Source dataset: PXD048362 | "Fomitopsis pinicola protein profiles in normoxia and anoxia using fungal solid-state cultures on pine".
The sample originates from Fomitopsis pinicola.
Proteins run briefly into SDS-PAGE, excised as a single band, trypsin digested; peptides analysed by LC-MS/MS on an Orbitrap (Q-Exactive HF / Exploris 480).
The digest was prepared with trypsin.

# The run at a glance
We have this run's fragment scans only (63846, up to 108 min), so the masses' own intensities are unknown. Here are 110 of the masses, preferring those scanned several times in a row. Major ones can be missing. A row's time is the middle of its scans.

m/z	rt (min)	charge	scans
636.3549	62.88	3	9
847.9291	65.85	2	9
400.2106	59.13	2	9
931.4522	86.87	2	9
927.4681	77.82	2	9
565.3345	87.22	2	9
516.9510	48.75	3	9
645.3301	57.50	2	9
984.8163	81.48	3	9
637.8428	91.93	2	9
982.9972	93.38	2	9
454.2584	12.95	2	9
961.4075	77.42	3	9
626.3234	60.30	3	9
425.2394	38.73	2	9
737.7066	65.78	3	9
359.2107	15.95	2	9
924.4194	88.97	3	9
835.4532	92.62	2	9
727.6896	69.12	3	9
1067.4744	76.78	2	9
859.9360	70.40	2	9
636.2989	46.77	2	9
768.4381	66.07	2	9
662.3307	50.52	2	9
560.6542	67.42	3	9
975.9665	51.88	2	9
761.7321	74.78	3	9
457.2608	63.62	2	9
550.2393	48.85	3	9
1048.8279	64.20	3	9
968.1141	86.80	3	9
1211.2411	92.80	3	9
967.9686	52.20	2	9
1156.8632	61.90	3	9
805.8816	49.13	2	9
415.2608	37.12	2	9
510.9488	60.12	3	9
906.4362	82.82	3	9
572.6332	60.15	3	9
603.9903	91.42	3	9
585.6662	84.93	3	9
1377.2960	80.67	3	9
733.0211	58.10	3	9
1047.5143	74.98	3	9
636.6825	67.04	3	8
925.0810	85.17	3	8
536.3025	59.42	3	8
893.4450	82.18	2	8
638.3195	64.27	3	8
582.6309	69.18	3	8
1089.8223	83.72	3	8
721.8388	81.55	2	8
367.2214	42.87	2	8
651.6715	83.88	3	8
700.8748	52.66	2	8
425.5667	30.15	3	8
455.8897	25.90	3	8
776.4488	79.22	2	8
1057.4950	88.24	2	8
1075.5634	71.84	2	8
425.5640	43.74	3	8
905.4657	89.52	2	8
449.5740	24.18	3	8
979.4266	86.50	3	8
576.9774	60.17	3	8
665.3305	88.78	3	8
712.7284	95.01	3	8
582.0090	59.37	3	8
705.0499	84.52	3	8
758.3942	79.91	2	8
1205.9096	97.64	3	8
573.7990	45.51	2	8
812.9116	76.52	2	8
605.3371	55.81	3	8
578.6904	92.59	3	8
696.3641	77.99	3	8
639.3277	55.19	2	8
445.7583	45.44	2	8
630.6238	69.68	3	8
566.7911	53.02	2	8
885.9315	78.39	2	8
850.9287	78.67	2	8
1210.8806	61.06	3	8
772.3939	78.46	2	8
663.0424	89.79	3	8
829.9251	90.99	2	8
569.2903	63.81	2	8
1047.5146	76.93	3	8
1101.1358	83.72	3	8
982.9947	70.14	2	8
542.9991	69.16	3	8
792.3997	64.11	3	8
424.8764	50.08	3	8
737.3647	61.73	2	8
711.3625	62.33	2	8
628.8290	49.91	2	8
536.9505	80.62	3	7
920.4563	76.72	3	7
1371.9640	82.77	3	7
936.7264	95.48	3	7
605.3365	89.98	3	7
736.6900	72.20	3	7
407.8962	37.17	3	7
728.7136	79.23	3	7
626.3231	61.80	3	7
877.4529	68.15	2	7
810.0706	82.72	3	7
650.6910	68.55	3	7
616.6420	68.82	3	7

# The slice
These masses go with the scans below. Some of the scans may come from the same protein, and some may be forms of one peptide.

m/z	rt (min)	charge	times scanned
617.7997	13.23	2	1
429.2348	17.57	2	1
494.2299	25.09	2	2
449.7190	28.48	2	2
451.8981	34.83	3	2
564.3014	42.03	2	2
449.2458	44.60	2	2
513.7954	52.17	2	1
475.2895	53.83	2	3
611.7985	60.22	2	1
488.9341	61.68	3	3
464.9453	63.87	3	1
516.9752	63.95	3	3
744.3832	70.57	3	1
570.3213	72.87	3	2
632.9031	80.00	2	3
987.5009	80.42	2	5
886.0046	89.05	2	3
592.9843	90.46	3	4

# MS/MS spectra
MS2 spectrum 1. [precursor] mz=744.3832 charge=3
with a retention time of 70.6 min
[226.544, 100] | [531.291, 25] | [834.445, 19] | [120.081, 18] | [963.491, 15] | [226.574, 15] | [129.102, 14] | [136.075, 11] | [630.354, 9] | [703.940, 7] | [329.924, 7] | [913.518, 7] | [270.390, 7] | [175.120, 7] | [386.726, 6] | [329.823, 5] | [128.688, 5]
Peptide call: EKFAGGLYTTTVEGFVPTTGR - high
Protein: proline--tRNA ligase (FOMPIDRAFT_1128514, S8DXT1, Fomitopsis schrenkii)
Matched peaks:
175.12 y1
531.29 y5
630.35 y6
834.45 y8
963.49 y9
120.08 imm(F)
136.08 imm(Y)

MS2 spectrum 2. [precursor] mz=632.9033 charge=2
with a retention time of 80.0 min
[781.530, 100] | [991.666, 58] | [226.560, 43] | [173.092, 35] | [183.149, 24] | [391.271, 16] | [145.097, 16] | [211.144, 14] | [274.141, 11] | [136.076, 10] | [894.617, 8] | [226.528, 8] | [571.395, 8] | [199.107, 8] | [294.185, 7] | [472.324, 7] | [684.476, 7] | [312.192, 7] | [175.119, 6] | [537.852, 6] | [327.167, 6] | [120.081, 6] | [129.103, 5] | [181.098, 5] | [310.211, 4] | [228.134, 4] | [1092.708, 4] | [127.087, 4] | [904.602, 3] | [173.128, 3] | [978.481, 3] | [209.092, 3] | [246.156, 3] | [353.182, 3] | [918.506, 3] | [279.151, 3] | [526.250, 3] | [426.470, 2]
Peptide call: TATPIPLVIIAR - very high
Protein: proline--tRNA ligase (FOMPIDRAFT_1128514, S8DXT1, Fomitopsis schrenkii)
Matched peaks:
175.12 y1
246.16 y2
472.32 y4
571.40 y5
684.48 y6
781.53 y7
391.27 y7++
894.62 y8
991.67 y9
1092.71 y10
173.09 b2
274.14 b3
537.85 y10-H2O++
353.18 b4-H2O
145.10 a2
181.10 int. TP-H2O
183.15 int. PI-CO
199.11 int. TP
211.14 int. PI
310.21 int. PLV
312.19 int. TPI

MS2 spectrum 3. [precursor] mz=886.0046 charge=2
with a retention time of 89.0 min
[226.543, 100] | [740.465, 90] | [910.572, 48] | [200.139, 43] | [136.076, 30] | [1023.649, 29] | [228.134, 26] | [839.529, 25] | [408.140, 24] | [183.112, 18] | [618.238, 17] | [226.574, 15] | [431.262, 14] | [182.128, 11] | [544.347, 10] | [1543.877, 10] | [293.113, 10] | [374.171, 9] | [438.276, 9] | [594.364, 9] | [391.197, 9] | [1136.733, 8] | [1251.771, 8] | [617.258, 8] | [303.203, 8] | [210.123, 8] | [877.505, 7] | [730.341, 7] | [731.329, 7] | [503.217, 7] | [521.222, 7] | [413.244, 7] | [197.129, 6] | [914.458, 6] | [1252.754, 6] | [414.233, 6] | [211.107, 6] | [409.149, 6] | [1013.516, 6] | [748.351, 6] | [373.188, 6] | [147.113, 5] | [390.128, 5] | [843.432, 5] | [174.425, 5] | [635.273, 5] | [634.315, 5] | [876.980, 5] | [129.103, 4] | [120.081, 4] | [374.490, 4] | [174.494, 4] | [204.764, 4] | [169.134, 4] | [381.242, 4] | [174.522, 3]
Peptide call: QVYEDLLAVPVIQGVK - very high
Protein: proline--tRNA ligase (FOMPIDRAFT_1128514, S8DXT1, Fomitopsis schrenkii)
Matched peaks:
147.11 y1
303.20 y3
431.26 y4
544.35 y5
740.47 y7
839.53 y8
910.57 y9
1023.65 y10
1136.73 y11
1251.77 y12
1543.88 y14
228.13 b2
391.20 b3
635.27 b5
748.35 b6
129.10 y1-H2O
414.23 y4-NH3
210.12 b2-H2O
211.11 b2-NH3
373.19 b3-H2O
374.17 b3-NH3
503.22 b4-NH3
617.26 b5-H2O
618.24 b5-NH3
730.34 b6-H2O
731.33 b6-NH3
843.43 b7-H2O
914.46 b8-H2O
1013.52 b9-H2O
200.14 a2
169.13 int. VP-CO
197.13 int. VP
293.11 int. YE
390.13 int. YED-H2O
408.14 int. YED
521.22 int. YEDL
594.36 int. PVIQGV
136.08 imm(Y)

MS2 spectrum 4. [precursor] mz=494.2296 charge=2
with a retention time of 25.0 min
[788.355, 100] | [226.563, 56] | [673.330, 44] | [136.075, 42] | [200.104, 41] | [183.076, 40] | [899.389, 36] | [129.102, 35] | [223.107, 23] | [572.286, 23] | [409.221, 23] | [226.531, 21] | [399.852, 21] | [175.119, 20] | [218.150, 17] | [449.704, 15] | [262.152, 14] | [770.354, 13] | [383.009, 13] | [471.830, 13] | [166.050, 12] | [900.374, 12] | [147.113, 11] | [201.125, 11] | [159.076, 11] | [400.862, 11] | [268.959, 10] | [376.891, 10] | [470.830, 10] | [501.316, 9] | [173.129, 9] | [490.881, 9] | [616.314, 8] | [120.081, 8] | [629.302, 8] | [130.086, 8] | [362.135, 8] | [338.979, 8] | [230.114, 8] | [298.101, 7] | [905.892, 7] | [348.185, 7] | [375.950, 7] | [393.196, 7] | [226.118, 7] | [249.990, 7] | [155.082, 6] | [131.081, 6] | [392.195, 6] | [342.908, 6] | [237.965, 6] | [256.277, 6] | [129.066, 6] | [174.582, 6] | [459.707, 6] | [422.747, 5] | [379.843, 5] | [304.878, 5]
Peptide call: AQDTYFSR - very high
Protein: proline--tRNA ligase (FOMPIDRAFT_1128514, S8DXT1, Fomitopsis schrenkii)
Matched peaks:
175.12 y1
262.15 y2
409.22 y3
572.29 y4
673.33 y5
788.36 y6
200.10 b2
392.20 y3-NH3
770.35 y6-H2O
899.39 y7-NH3
449.70 y7-H2O++
183.08 b2-NH3
298.10 b3-NH3
120.08 imm(F)
136.08 imm(Y)

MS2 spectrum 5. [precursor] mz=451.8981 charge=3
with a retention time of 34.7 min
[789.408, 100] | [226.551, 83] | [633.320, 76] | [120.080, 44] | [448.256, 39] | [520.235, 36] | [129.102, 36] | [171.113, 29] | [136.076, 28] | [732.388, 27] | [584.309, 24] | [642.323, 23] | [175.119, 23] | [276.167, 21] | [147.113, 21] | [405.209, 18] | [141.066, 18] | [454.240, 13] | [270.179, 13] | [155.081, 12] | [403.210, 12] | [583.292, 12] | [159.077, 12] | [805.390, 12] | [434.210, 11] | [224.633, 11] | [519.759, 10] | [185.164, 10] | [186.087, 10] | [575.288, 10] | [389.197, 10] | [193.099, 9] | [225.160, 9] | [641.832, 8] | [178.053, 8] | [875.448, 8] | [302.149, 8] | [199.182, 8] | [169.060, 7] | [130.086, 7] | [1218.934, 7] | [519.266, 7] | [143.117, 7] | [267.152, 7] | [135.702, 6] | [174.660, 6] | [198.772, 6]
Peptide call: ADLREGYTPGFK - very high
Protein: proline--tRNA ligase (FOMPIDRAFT_1128514, S8DXT1, Fomitopsis schrenkii)
Matched peaks:
147.11 y1
448.26 y4
224.63 y4++
584.31 y10++
641.83 y11++
642.32 b6
805.39 b7
129.10 y1-H2O
130.09 y1-NH3
519.27 y9-NH3++
633.32 y11-NH3++
169.06 b2-H2O
159.08 a2
302.15 int. PGF
120.08 imm(F)
136.08 imm(Y)
Probably mixed in: IGVLDETR [z=2] - b2 171.11, y1 175.12, y2 276.17, y3 405.21, y4 520.24, y6 732.39, y7 789.41

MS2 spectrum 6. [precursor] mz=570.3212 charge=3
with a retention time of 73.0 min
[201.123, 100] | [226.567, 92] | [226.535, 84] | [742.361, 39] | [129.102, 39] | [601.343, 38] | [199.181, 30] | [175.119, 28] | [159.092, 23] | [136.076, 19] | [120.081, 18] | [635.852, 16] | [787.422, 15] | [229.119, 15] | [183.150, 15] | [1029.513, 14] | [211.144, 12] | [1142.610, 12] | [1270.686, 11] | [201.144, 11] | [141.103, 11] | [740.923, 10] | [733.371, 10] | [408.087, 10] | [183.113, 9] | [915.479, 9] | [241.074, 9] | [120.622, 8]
Peptide call: DLPLKLNQWNNVVR - very high
Protein: proline--tRNA ligase (FOMPIDRAFT_1128514, S8DXT1, Fomitopsis schrenkii)
Matched peaks:
175.12 y1
601.34 y5
787.42 y6
915.48 y7
1142.61 y9
635.85 y10++
740.92 y12++
229.12 b2
201.12 a2
183.15 int. LP-CO
211.14 int. LP
159.09 imm(W)

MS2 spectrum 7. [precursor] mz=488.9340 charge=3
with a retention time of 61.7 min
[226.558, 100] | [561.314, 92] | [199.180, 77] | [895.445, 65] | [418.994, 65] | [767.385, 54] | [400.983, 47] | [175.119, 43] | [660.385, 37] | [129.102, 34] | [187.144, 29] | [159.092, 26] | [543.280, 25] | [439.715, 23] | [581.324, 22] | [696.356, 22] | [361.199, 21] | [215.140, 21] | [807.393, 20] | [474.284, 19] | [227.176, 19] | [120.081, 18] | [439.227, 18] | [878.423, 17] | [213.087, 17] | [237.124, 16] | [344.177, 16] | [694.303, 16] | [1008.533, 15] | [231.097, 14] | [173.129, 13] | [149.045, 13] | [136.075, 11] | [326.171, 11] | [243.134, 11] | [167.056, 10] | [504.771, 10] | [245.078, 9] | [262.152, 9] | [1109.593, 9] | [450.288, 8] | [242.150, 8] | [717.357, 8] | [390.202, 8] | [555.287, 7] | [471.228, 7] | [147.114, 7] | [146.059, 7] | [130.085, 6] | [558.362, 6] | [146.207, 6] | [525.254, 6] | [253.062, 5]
Peptide call: LLETIQADMFKR - very high
Protein: proline--tRNA ligase (FOMPIDRAFT_1128514, S8DXT1, Fomitopsis schrenkii)
Matched peaks:
175.12 y1
450.29 y3
581.32 y4
696.36 y5
767.39 y6
895.45 y7
1008.53 y8
504.77 y8++
1109.59 y9
555.29 y9++
227.18 b2
878.42 y7-NH3
439.23 y7-H2O++
439.72 y7-NH3++
199.18 a2
120.08 imm(F)
Probably mixed in: TYKDEGLVSLWR [z=3] - y2 361.20, y3 474.28, y4 561.31, y5 660.39, b6 694.30, b7 807.39

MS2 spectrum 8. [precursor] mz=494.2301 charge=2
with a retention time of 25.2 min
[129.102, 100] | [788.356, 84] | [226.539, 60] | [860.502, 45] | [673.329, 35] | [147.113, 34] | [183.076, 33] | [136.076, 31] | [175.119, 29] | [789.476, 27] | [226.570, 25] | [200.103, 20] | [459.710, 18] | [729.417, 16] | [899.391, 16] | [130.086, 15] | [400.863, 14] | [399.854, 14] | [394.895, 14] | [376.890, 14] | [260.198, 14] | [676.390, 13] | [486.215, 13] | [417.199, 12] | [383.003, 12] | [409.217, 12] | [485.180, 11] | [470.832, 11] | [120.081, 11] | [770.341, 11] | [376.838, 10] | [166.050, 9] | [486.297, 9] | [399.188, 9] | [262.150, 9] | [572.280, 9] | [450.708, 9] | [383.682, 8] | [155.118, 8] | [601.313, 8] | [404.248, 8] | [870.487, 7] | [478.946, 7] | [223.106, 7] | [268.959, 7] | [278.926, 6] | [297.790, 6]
The same precursor as scan 4 and at about the same time. Shared peaks include scan 4's b2, y1, y2, y3, y4, y5 and y6.
Peptide call: AQDTYFSR - very high
Protein: proline--tRNA ligase (FOMPIDRAFT_1128514, S8DXT1, Fomitopsis schrenkii)
Matched peaks:
175.12 y1
262.15 y2
409.22 y3
572.28 y4
673.33 y5
788.36 y6
200.10 b2
770.34 y6-H2O
899.39 y7-NH3
183.08 b2-NH3
120.08 imm(F)
136.08 imm(Y)

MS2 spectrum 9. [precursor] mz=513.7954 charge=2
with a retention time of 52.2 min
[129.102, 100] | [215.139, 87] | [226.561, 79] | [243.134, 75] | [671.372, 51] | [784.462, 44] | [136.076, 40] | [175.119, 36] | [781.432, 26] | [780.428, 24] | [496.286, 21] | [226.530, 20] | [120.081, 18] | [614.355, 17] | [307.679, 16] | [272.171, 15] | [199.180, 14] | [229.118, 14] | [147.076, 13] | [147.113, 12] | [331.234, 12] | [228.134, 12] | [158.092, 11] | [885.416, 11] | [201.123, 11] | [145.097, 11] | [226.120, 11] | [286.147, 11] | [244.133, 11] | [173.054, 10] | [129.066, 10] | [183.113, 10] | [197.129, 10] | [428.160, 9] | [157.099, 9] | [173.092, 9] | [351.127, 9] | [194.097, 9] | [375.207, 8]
Peptide call: LEIGPADLAK - low or LEIGPADIAK - low
Protein: proline--tRNA ligase (FOMPIDRAFT_1128514, S8DXT1, Fomitopsis schrenkii)
Matched peaks (top candidate):
147.11 y1
331.23 y3
614.36 y6
307.68 y6++
671.37 y7
784.46 y8
243.13 b2
129.10 y1-H2O
201.12 y2-NH3
215.14 a2
226.12 int. GPA

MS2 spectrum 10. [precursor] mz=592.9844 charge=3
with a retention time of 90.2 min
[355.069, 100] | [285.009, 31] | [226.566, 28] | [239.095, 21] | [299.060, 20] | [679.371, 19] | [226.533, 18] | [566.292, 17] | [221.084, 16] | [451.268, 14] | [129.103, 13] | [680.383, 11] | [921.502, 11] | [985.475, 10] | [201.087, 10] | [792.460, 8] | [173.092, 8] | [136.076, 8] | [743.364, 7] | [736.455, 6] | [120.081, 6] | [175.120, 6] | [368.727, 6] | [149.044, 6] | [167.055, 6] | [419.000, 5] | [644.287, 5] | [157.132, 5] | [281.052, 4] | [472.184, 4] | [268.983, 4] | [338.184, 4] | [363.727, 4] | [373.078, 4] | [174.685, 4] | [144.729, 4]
Peptide call: AEADKEVLEILDLYR - very high
Protein: proline--tRNA ligase (FOMPIDRAFT_1128514, S8DXT1, Fomitopsis schrenkii)
Matched peaks:
175.12 y1
338.18 y2
451.27 y3
566.29 y4
679.37 y5
792.46 y6
921.50 y7
201.09 b2
644.29 b6
743.36 b7
985.48 b9
173.09 a2
136.08 imm(Y)

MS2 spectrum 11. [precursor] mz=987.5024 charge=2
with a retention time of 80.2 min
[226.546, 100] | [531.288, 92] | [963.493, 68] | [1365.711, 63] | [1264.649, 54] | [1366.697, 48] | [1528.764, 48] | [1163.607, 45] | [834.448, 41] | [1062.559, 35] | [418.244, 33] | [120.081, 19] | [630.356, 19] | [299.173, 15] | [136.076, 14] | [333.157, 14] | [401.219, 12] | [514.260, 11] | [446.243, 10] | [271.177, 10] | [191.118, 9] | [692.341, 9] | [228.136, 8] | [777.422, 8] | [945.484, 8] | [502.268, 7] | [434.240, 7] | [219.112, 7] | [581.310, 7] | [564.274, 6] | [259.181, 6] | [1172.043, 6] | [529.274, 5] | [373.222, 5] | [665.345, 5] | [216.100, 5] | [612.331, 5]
Against scan 1, this peptide measures about 257.14 Da lighter. The peaks in common include scan 1's y5, y6, y8 and y9.
Peptide call: FAGGLYTTTVEGFVPTTGR - very high
Protein: proline--tRNA ligase (FOMPIDRAFT_1128514, S8DXT1, Fomitopsis schrenkii)
Matched peaks:
434.24 y4
531.29 y5
630.36 y6
777.42 y7
834.45 y8
963.49 y9
1062.56 y10
1163.61 y11
1264.65 y12
1365.71 y13
1528.76 y14
219.11 b2
333.16 b4
446.24 b5
514.26 y5-NH3
945.48 y9-H2O
692.34 b7-H2O
191.12 a2
418.24 a5
228.14 int. GGL
299.17 int. AGGL
401.22 int. GFVP
120.08 imm(F)
136.08 imm(Y)

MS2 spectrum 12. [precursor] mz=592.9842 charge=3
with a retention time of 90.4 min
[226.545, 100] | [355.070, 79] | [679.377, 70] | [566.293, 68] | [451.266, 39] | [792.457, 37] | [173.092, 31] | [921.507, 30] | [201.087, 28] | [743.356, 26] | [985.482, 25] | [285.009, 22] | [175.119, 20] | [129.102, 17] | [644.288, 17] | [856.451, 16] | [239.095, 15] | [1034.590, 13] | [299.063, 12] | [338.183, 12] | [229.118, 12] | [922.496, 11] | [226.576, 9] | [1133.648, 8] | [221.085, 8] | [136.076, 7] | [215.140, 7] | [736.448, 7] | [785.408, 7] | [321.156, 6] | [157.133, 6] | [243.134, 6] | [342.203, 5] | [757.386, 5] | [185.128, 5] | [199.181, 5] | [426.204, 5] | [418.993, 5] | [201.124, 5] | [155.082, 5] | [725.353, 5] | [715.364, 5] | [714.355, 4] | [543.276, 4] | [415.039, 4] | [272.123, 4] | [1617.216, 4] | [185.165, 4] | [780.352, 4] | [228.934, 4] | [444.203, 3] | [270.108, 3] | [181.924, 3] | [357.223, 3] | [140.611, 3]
The same precursor as scan 10 and at about the same time. Recurring here: that scan's b9, y1, y2, y3, y4, y5, y6 and y7.
Peptide call: AEADKEVLEILDLYR - very high
Protein: proline--tRNA ligase (FOMPIDRAFT_1128514, S8DXT1, Fomitopsis schrenkii)
Matched peaks:
175.12 y1
338.18 y2
451.27 y3
566.29 y4
679.38 y5
792.46 y6
921.51 y7
1034.59 y8
1133.65 y9
201.09 b2
272.12 b3
644.29 b6
743.36 b7
856.45 b8
985.48 b9
321.16 y2-NH3
725.35 b7-H2O
173.09 a2
715.36 a7
201.12 int. EV-CO
215.14 int. LE-CO
229.12 int. EV
243.13 int. LE
342.20 int. EVL
136.08 imm(Y)

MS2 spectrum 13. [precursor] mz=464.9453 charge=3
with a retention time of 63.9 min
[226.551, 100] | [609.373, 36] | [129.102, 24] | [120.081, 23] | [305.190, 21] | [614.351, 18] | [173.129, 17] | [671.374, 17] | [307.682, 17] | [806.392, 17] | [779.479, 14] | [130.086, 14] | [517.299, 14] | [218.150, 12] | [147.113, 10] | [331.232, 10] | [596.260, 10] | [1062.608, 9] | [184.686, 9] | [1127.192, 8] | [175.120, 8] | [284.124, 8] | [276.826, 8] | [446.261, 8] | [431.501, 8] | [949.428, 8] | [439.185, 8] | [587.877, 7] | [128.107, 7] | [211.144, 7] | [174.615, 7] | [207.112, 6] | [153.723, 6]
Peptide call: PLRLEIGPADIAK - high or PLRLEIGPADLAK - very low
Protein: proline--tRNA ligase (FOMPIDRAFT_1128514, S8DXT1, Fomitopsis schrenkii)
Matched peaks (top candidate):
147.11 y1
218.15 y2
331.23 y3
446.26 y4
517.30 y5
614.35 y6
307.68 y6++
671.37 y7
211.14 b2
609.37 b5
305.19 b5++
779.48 b7
129.10 y1-H2O
130.09 y1-NH3
175.12 b3-H2O++
284.12 int. PAD

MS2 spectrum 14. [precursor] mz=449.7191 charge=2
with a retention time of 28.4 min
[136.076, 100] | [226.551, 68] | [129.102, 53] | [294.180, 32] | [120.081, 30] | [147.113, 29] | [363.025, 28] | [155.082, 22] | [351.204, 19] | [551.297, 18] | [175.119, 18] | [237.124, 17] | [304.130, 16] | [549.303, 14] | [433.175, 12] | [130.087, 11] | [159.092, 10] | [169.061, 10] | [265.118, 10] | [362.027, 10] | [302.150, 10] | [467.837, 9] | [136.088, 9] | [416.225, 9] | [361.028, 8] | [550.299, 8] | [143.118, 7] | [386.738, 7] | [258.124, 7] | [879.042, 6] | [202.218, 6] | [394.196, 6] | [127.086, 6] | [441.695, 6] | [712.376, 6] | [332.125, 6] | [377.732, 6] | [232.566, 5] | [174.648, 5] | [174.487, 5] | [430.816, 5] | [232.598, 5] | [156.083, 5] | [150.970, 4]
Peptide call: EGYTPGFK - very high
Protein: proline--tRNA ligase (FOMPIDRAFT_1128514, S8DXT1, Fomitopsis schrenkii)
Matched peaks:
147.11 y1
294.18 y2
351.20 y3
549.30 y5
712.38 y6
129.10 y1-H2O
130.09 y1-NH3
169.06 b2-H2O
332.13 b3-H2O
433.18 b4-H2O
302.15 int. PGF
120.08 imm(F)
136.08 imm(Y)

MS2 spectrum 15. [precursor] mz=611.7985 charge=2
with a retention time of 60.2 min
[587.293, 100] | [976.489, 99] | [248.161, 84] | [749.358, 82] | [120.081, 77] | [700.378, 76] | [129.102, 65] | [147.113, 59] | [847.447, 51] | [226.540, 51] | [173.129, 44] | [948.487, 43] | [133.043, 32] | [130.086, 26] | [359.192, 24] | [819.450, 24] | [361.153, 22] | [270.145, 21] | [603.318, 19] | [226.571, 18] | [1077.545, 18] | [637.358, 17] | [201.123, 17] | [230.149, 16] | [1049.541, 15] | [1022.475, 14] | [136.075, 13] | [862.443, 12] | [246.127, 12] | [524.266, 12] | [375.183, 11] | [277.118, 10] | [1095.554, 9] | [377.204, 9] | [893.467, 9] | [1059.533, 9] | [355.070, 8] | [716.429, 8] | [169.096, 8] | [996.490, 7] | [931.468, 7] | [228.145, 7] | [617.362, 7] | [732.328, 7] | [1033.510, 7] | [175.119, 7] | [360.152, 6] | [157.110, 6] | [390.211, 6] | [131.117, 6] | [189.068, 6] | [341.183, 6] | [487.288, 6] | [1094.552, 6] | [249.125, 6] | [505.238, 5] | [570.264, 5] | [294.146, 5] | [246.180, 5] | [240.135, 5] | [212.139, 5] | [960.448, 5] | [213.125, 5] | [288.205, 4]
Peptide call: SLC(cam)IPFDQSR - very high
Protein: proline--tRNA ligase (FOMPIDRAFT_1128514, S8DXT1, Fomitopsis schrenkii)
Matched peaks:
175.12 y1
390.21 y3
505.24 y4
749.36 y6
375.18 y6++
862.44 y7
1022.48 y8
201.12 b2
361.15 b3
157.11 y1-H2O
732.33 y6-NH3
173.13 a2
120.08 imm(F)
133.04 imm(C(cam))
Probably mixed in: RAPFDLFETK [z=2] - y1 147.11, b2 228.15, y2 248.16, y3 377.20, b5 587.29, y5 637.36, b6 700.38, b7 847.45, b8 976.49

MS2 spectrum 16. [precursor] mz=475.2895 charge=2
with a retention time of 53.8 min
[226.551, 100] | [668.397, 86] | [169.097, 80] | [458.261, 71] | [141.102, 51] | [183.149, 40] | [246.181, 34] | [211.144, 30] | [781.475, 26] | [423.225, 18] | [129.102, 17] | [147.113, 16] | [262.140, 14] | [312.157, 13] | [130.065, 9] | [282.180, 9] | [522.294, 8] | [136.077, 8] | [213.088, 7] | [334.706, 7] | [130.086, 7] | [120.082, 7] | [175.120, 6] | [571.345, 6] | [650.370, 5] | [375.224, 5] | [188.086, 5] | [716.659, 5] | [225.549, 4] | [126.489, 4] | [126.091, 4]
Peptide call: APLPLPDVK - very high
Protein: proline--tRNA ligase (FOMPIDRAFT_1128514, S8DXT1, Fomitopsis schrenkii)
Matched peaks:
147.11 y1
246.18 y2
458.26 y4
571.35 y5
668.40 y6
334.71 y6++
781.48 y7
169.10 b2
282.18 b3
129.10 y1-H2O
130.09 y1-NH3
141.10 a2
183.15 int. PL-CO
211.14 int. PL
213.09 int. PD
312.16 int. PDV
423.23 int. PLPD
522.29 int. PLPDV

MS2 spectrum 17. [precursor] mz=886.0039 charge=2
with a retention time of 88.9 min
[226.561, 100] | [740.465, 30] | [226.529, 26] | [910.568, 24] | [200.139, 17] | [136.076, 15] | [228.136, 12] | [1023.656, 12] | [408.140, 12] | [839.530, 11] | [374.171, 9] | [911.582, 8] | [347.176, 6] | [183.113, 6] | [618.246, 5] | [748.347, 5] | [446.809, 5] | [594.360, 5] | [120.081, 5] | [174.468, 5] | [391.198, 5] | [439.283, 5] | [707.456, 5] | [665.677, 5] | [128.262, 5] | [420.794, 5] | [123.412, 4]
The same precursor as scan 3 and at about the same time. Recurring here: scan 3's b2, b3, b6, y7, y8, y9 and y10.
Peptide call: QVYEDLLAVPVIQGVK - high
Protein: proline--tRNA ligase (FOMPIDRAFT_1128514, S8DXT1, Fomitopsis schrenkii)
Matched peaks:
740.47 y7
839.53 y8
910.57 y9
1023.66 y10
228.14 b2
391.20 b3
748.35 b6
374.17 b3-NH3
618.25 b5-NH3
200.14 a2
408.14 int. YED
594.36 int. PVIQGV
136.08 imm(Y)

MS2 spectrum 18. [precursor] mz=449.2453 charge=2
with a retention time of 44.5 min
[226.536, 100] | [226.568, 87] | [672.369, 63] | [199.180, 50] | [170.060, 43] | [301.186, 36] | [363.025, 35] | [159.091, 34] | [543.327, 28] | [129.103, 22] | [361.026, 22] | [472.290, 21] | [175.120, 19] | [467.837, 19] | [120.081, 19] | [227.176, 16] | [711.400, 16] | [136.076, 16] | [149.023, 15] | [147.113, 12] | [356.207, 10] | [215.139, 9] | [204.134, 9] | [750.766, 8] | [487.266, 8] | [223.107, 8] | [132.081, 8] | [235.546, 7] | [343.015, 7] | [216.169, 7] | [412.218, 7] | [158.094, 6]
Peptide call: WPAIEPGK - high
Protein: proline--tRNA ligase (FOMPIDRAFT_1128514, S8DXT1, Fomitopsis schrenkii)
Matched peaks:
147.11 y1
204.13 y2
301.19 y3
711.40 y7
356.21 y7++
129.10 y1-H2O
412.22 y4-H2O
159.09 imm(W)

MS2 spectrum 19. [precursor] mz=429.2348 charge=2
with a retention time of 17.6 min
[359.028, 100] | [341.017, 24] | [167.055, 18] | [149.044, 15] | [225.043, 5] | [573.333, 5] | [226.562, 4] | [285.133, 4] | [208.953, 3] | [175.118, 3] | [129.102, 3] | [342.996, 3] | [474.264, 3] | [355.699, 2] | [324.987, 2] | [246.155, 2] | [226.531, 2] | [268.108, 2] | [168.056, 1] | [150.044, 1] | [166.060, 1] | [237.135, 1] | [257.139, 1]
Peptide call: FHVVEAR - high
Protein: Macro domain-like protein (DAEQUDRAFT_666505, A0A165RT16, Daedalea quercina)
Matched peaks:
175.12 y1
246.16 y2
474.26 y4
573.33 y5
355.70 y6++
285.13 b2
257.14 a2

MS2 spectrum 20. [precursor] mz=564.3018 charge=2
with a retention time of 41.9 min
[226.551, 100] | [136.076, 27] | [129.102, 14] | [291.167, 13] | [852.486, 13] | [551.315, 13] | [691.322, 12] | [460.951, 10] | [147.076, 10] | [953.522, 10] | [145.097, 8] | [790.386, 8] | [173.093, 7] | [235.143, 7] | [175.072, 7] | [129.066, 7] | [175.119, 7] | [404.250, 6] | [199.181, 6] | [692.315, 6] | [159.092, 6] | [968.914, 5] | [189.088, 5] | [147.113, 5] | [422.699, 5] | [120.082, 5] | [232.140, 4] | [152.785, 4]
Peptide call: SSTSTIFLSGK - very high
Protein: proline--tRNA ligase (FOMPIDRAFT_1128514, S8DXT1, Fomitopsis schrenkii)
Matched peaks:
147.11 y1
291.17 y3
404.25 y4
551.32 y5
852.49 y8
175.07 b2
129.10 y1-H2O
147.08 a2
120.08 imm(F)

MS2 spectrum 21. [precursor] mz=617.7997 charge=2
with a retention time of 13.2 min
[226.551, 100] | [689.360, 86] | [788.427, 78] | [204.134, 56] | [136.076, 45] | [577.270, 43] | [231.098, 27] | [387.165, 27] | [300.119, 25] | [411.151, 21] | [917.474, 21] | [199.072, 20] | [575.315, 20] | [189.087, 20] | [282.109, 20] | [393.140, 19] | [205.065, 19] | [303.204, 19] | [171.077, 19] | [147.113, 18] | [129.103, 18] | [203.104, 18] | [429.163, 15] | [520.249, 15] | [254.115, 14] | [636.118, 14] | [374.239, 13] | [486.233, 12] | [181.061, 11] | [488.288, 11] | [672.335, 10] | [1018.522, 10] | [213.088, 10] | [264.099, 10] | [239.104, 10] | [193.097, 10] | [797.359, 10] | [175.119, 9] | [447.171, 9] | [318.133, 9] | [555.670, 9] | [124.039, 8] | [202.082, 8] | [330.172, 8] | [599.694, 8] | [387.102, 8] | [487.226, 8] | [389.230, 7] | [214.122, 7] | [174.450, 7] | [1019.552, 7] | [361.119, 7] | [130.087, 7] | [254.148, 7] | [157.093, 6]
Peptide call: ESTEVNSNAVGK - very high
Protein: proline--tRNA ligase (FOMPIDRAFT_1128514, S8DXT1, Fomitopsis schrenkii)
Matched peaks:
147.11 y1
204.13 y2
303.20 y3
374.24 y4
488.29 y5
575.32 y6
689.36 y7
788.43 y8
917.47 y9
1018.52 y10
318.13 b3
447.17 b4
129.10 y1-H2O
130.09 y1-NH3
672.34 y7-NH3
199.07 b2-H2O
300.12 b3-H2O
429.16 b4-H2O
189.09 a2
202.08 int. NS
203.10 int. TE-CO
213.09 int. TE-H2O
231.10 int. TE
387.17 int. NSNA

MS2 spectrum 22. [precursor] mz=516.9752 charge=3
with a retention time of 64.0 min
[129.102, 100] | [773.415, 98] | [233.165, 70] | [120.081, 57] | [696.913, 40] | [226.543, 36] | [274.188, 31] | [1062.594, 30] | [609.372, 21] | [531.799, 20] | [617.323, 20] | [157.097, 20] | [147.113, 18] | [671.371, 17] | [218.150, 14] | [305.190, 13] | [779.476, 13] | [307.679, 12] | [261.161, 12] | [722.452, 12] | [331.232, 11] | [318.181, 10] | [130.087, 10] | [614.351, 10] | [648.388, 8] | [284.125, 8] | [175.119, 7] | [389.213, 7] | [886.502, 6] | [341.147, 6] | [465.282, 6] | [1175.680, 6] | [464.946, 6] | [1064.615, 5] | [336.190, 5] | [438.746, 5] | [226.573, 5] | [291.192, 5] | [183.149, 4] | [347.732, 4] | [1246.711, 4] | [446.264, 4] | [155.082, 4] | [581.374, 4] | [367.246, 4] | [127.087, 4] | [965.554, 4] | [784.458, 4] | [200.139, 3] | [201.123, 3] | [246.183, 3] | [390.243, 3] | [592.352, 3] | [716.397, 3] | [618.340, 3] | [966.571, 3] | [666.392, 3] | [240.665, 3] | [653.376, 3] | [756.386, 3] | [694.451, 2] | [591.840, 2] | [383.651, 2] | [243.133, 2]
Peptide call: GVPLRLEIGPADLAK - low or GVPLRLEIGPADIAK - low
Protein: proline--tRNA ligase (FOMPIDRAFT_1128514, S8DXT1, Fomitopsis schrenkii)
Matched peaks (top candidate):
147.11 y1
218.15 y2
331.23 y3
446.26 y4
614.35 y6
307.68 y6++
671.37 y7
336.19 y7++
784.46 y8
591.84 y11++
648.39 y12++
696.91 y13++
464.95 y13+++
157.10 b2
666.39 b13++
130.09 y1-NH3
200.14 y2-H2O
201.12 y2-NH3
129.10 a2
284.13 int. PAD
341.15 int. GPAD
367.25 int. PLR
609.37 int. PLRLE
722.45 int. PLRLEI
465.28 y13+++ 13C

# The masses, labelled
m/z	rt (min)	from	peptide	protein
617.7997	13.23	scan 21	ESTEVNSNAVGK	proline--tRNA ligase (S8DXT1)
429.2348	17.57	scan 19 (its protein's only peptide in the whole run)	FHVVEAR	Macro domain-like protein (A0A165RT16) (rests on one peptide)
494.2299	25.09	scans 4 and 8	AQDTYFSR	proline--tRNA ligase (S8DXT1)
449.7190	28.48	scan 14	EGYTPGFK	proline--tRNA ligase (S8DXT1)
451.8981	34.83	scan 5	ADLREGYTPGFK	proline--tRNA ligase (S8DXT1)
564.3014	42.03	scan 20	SSTSTIFLSGK	proline--tRNA ligase (S8DXT1)
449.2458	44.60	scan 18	WPAIEPGK	proline--tRNA ligase (S8DXT1)
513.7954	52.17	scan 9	LEIGPADLAK (I or L uncertain)	proline--tRNA ligase (S8DXT1)
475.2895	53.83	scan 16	APLPLPDVK	proline--tRNA ligase (S8DXT1)
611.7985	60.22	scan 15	SLC(cam)IPFDQSR	proline--tRNA ligase (S8DXT1)
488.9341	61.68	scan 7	LLETIQADMFKR	proline--tRNA ligase (S8DXT1)
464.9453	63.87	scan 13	PLRLEIGPADIAK	proline--tRNA ligase (S8DXT1)
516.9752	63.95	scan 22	GVPLRLEIGPADLAK (I or L uncertain)	proline--tRNA ligase (S8DXT1)
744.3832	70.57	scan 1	EKFAGGLYTTTVEGFVPTTGR	proline--tRNA ligase (S8DXT1)
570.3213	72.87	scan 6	DLPLKLNQWNNVVR	proline--tRNA ligase (S8DXT1)
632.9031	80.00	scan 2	TATPIPLVIIAR	proline--tRNA ligase (S8DXT1)
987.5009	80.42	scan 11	FAGGLYTTTVEGFVPTTGR	proline--tRNA ligase (S8DXT1)
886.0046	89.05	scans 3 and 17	QVYEDLLAVPVIQGVK	proline--tRNA ligase (S8DXT1)
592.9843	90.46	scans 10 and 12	AEADKEVLEILDLYR	proline--tRNA ligase (S8DXT1)

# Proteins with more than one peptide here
- Scans 1, 2, 3, 4, 5, 6, 7, 8, 9, 10, 11, 12, 13, 14, 15, 16, 17, 18, 20, 21 and 22: 18 peptides of proline--tRNA ligase (FOMPIDRAFT_1128514, S8DXT1, Fomitopsis schrenkii). These scans cover residues 61-84, 144-154, 337-350, 378-408, 412-432, 543-554, 562-576, 590-598, 604-623 and 679-696 of its 716 residues.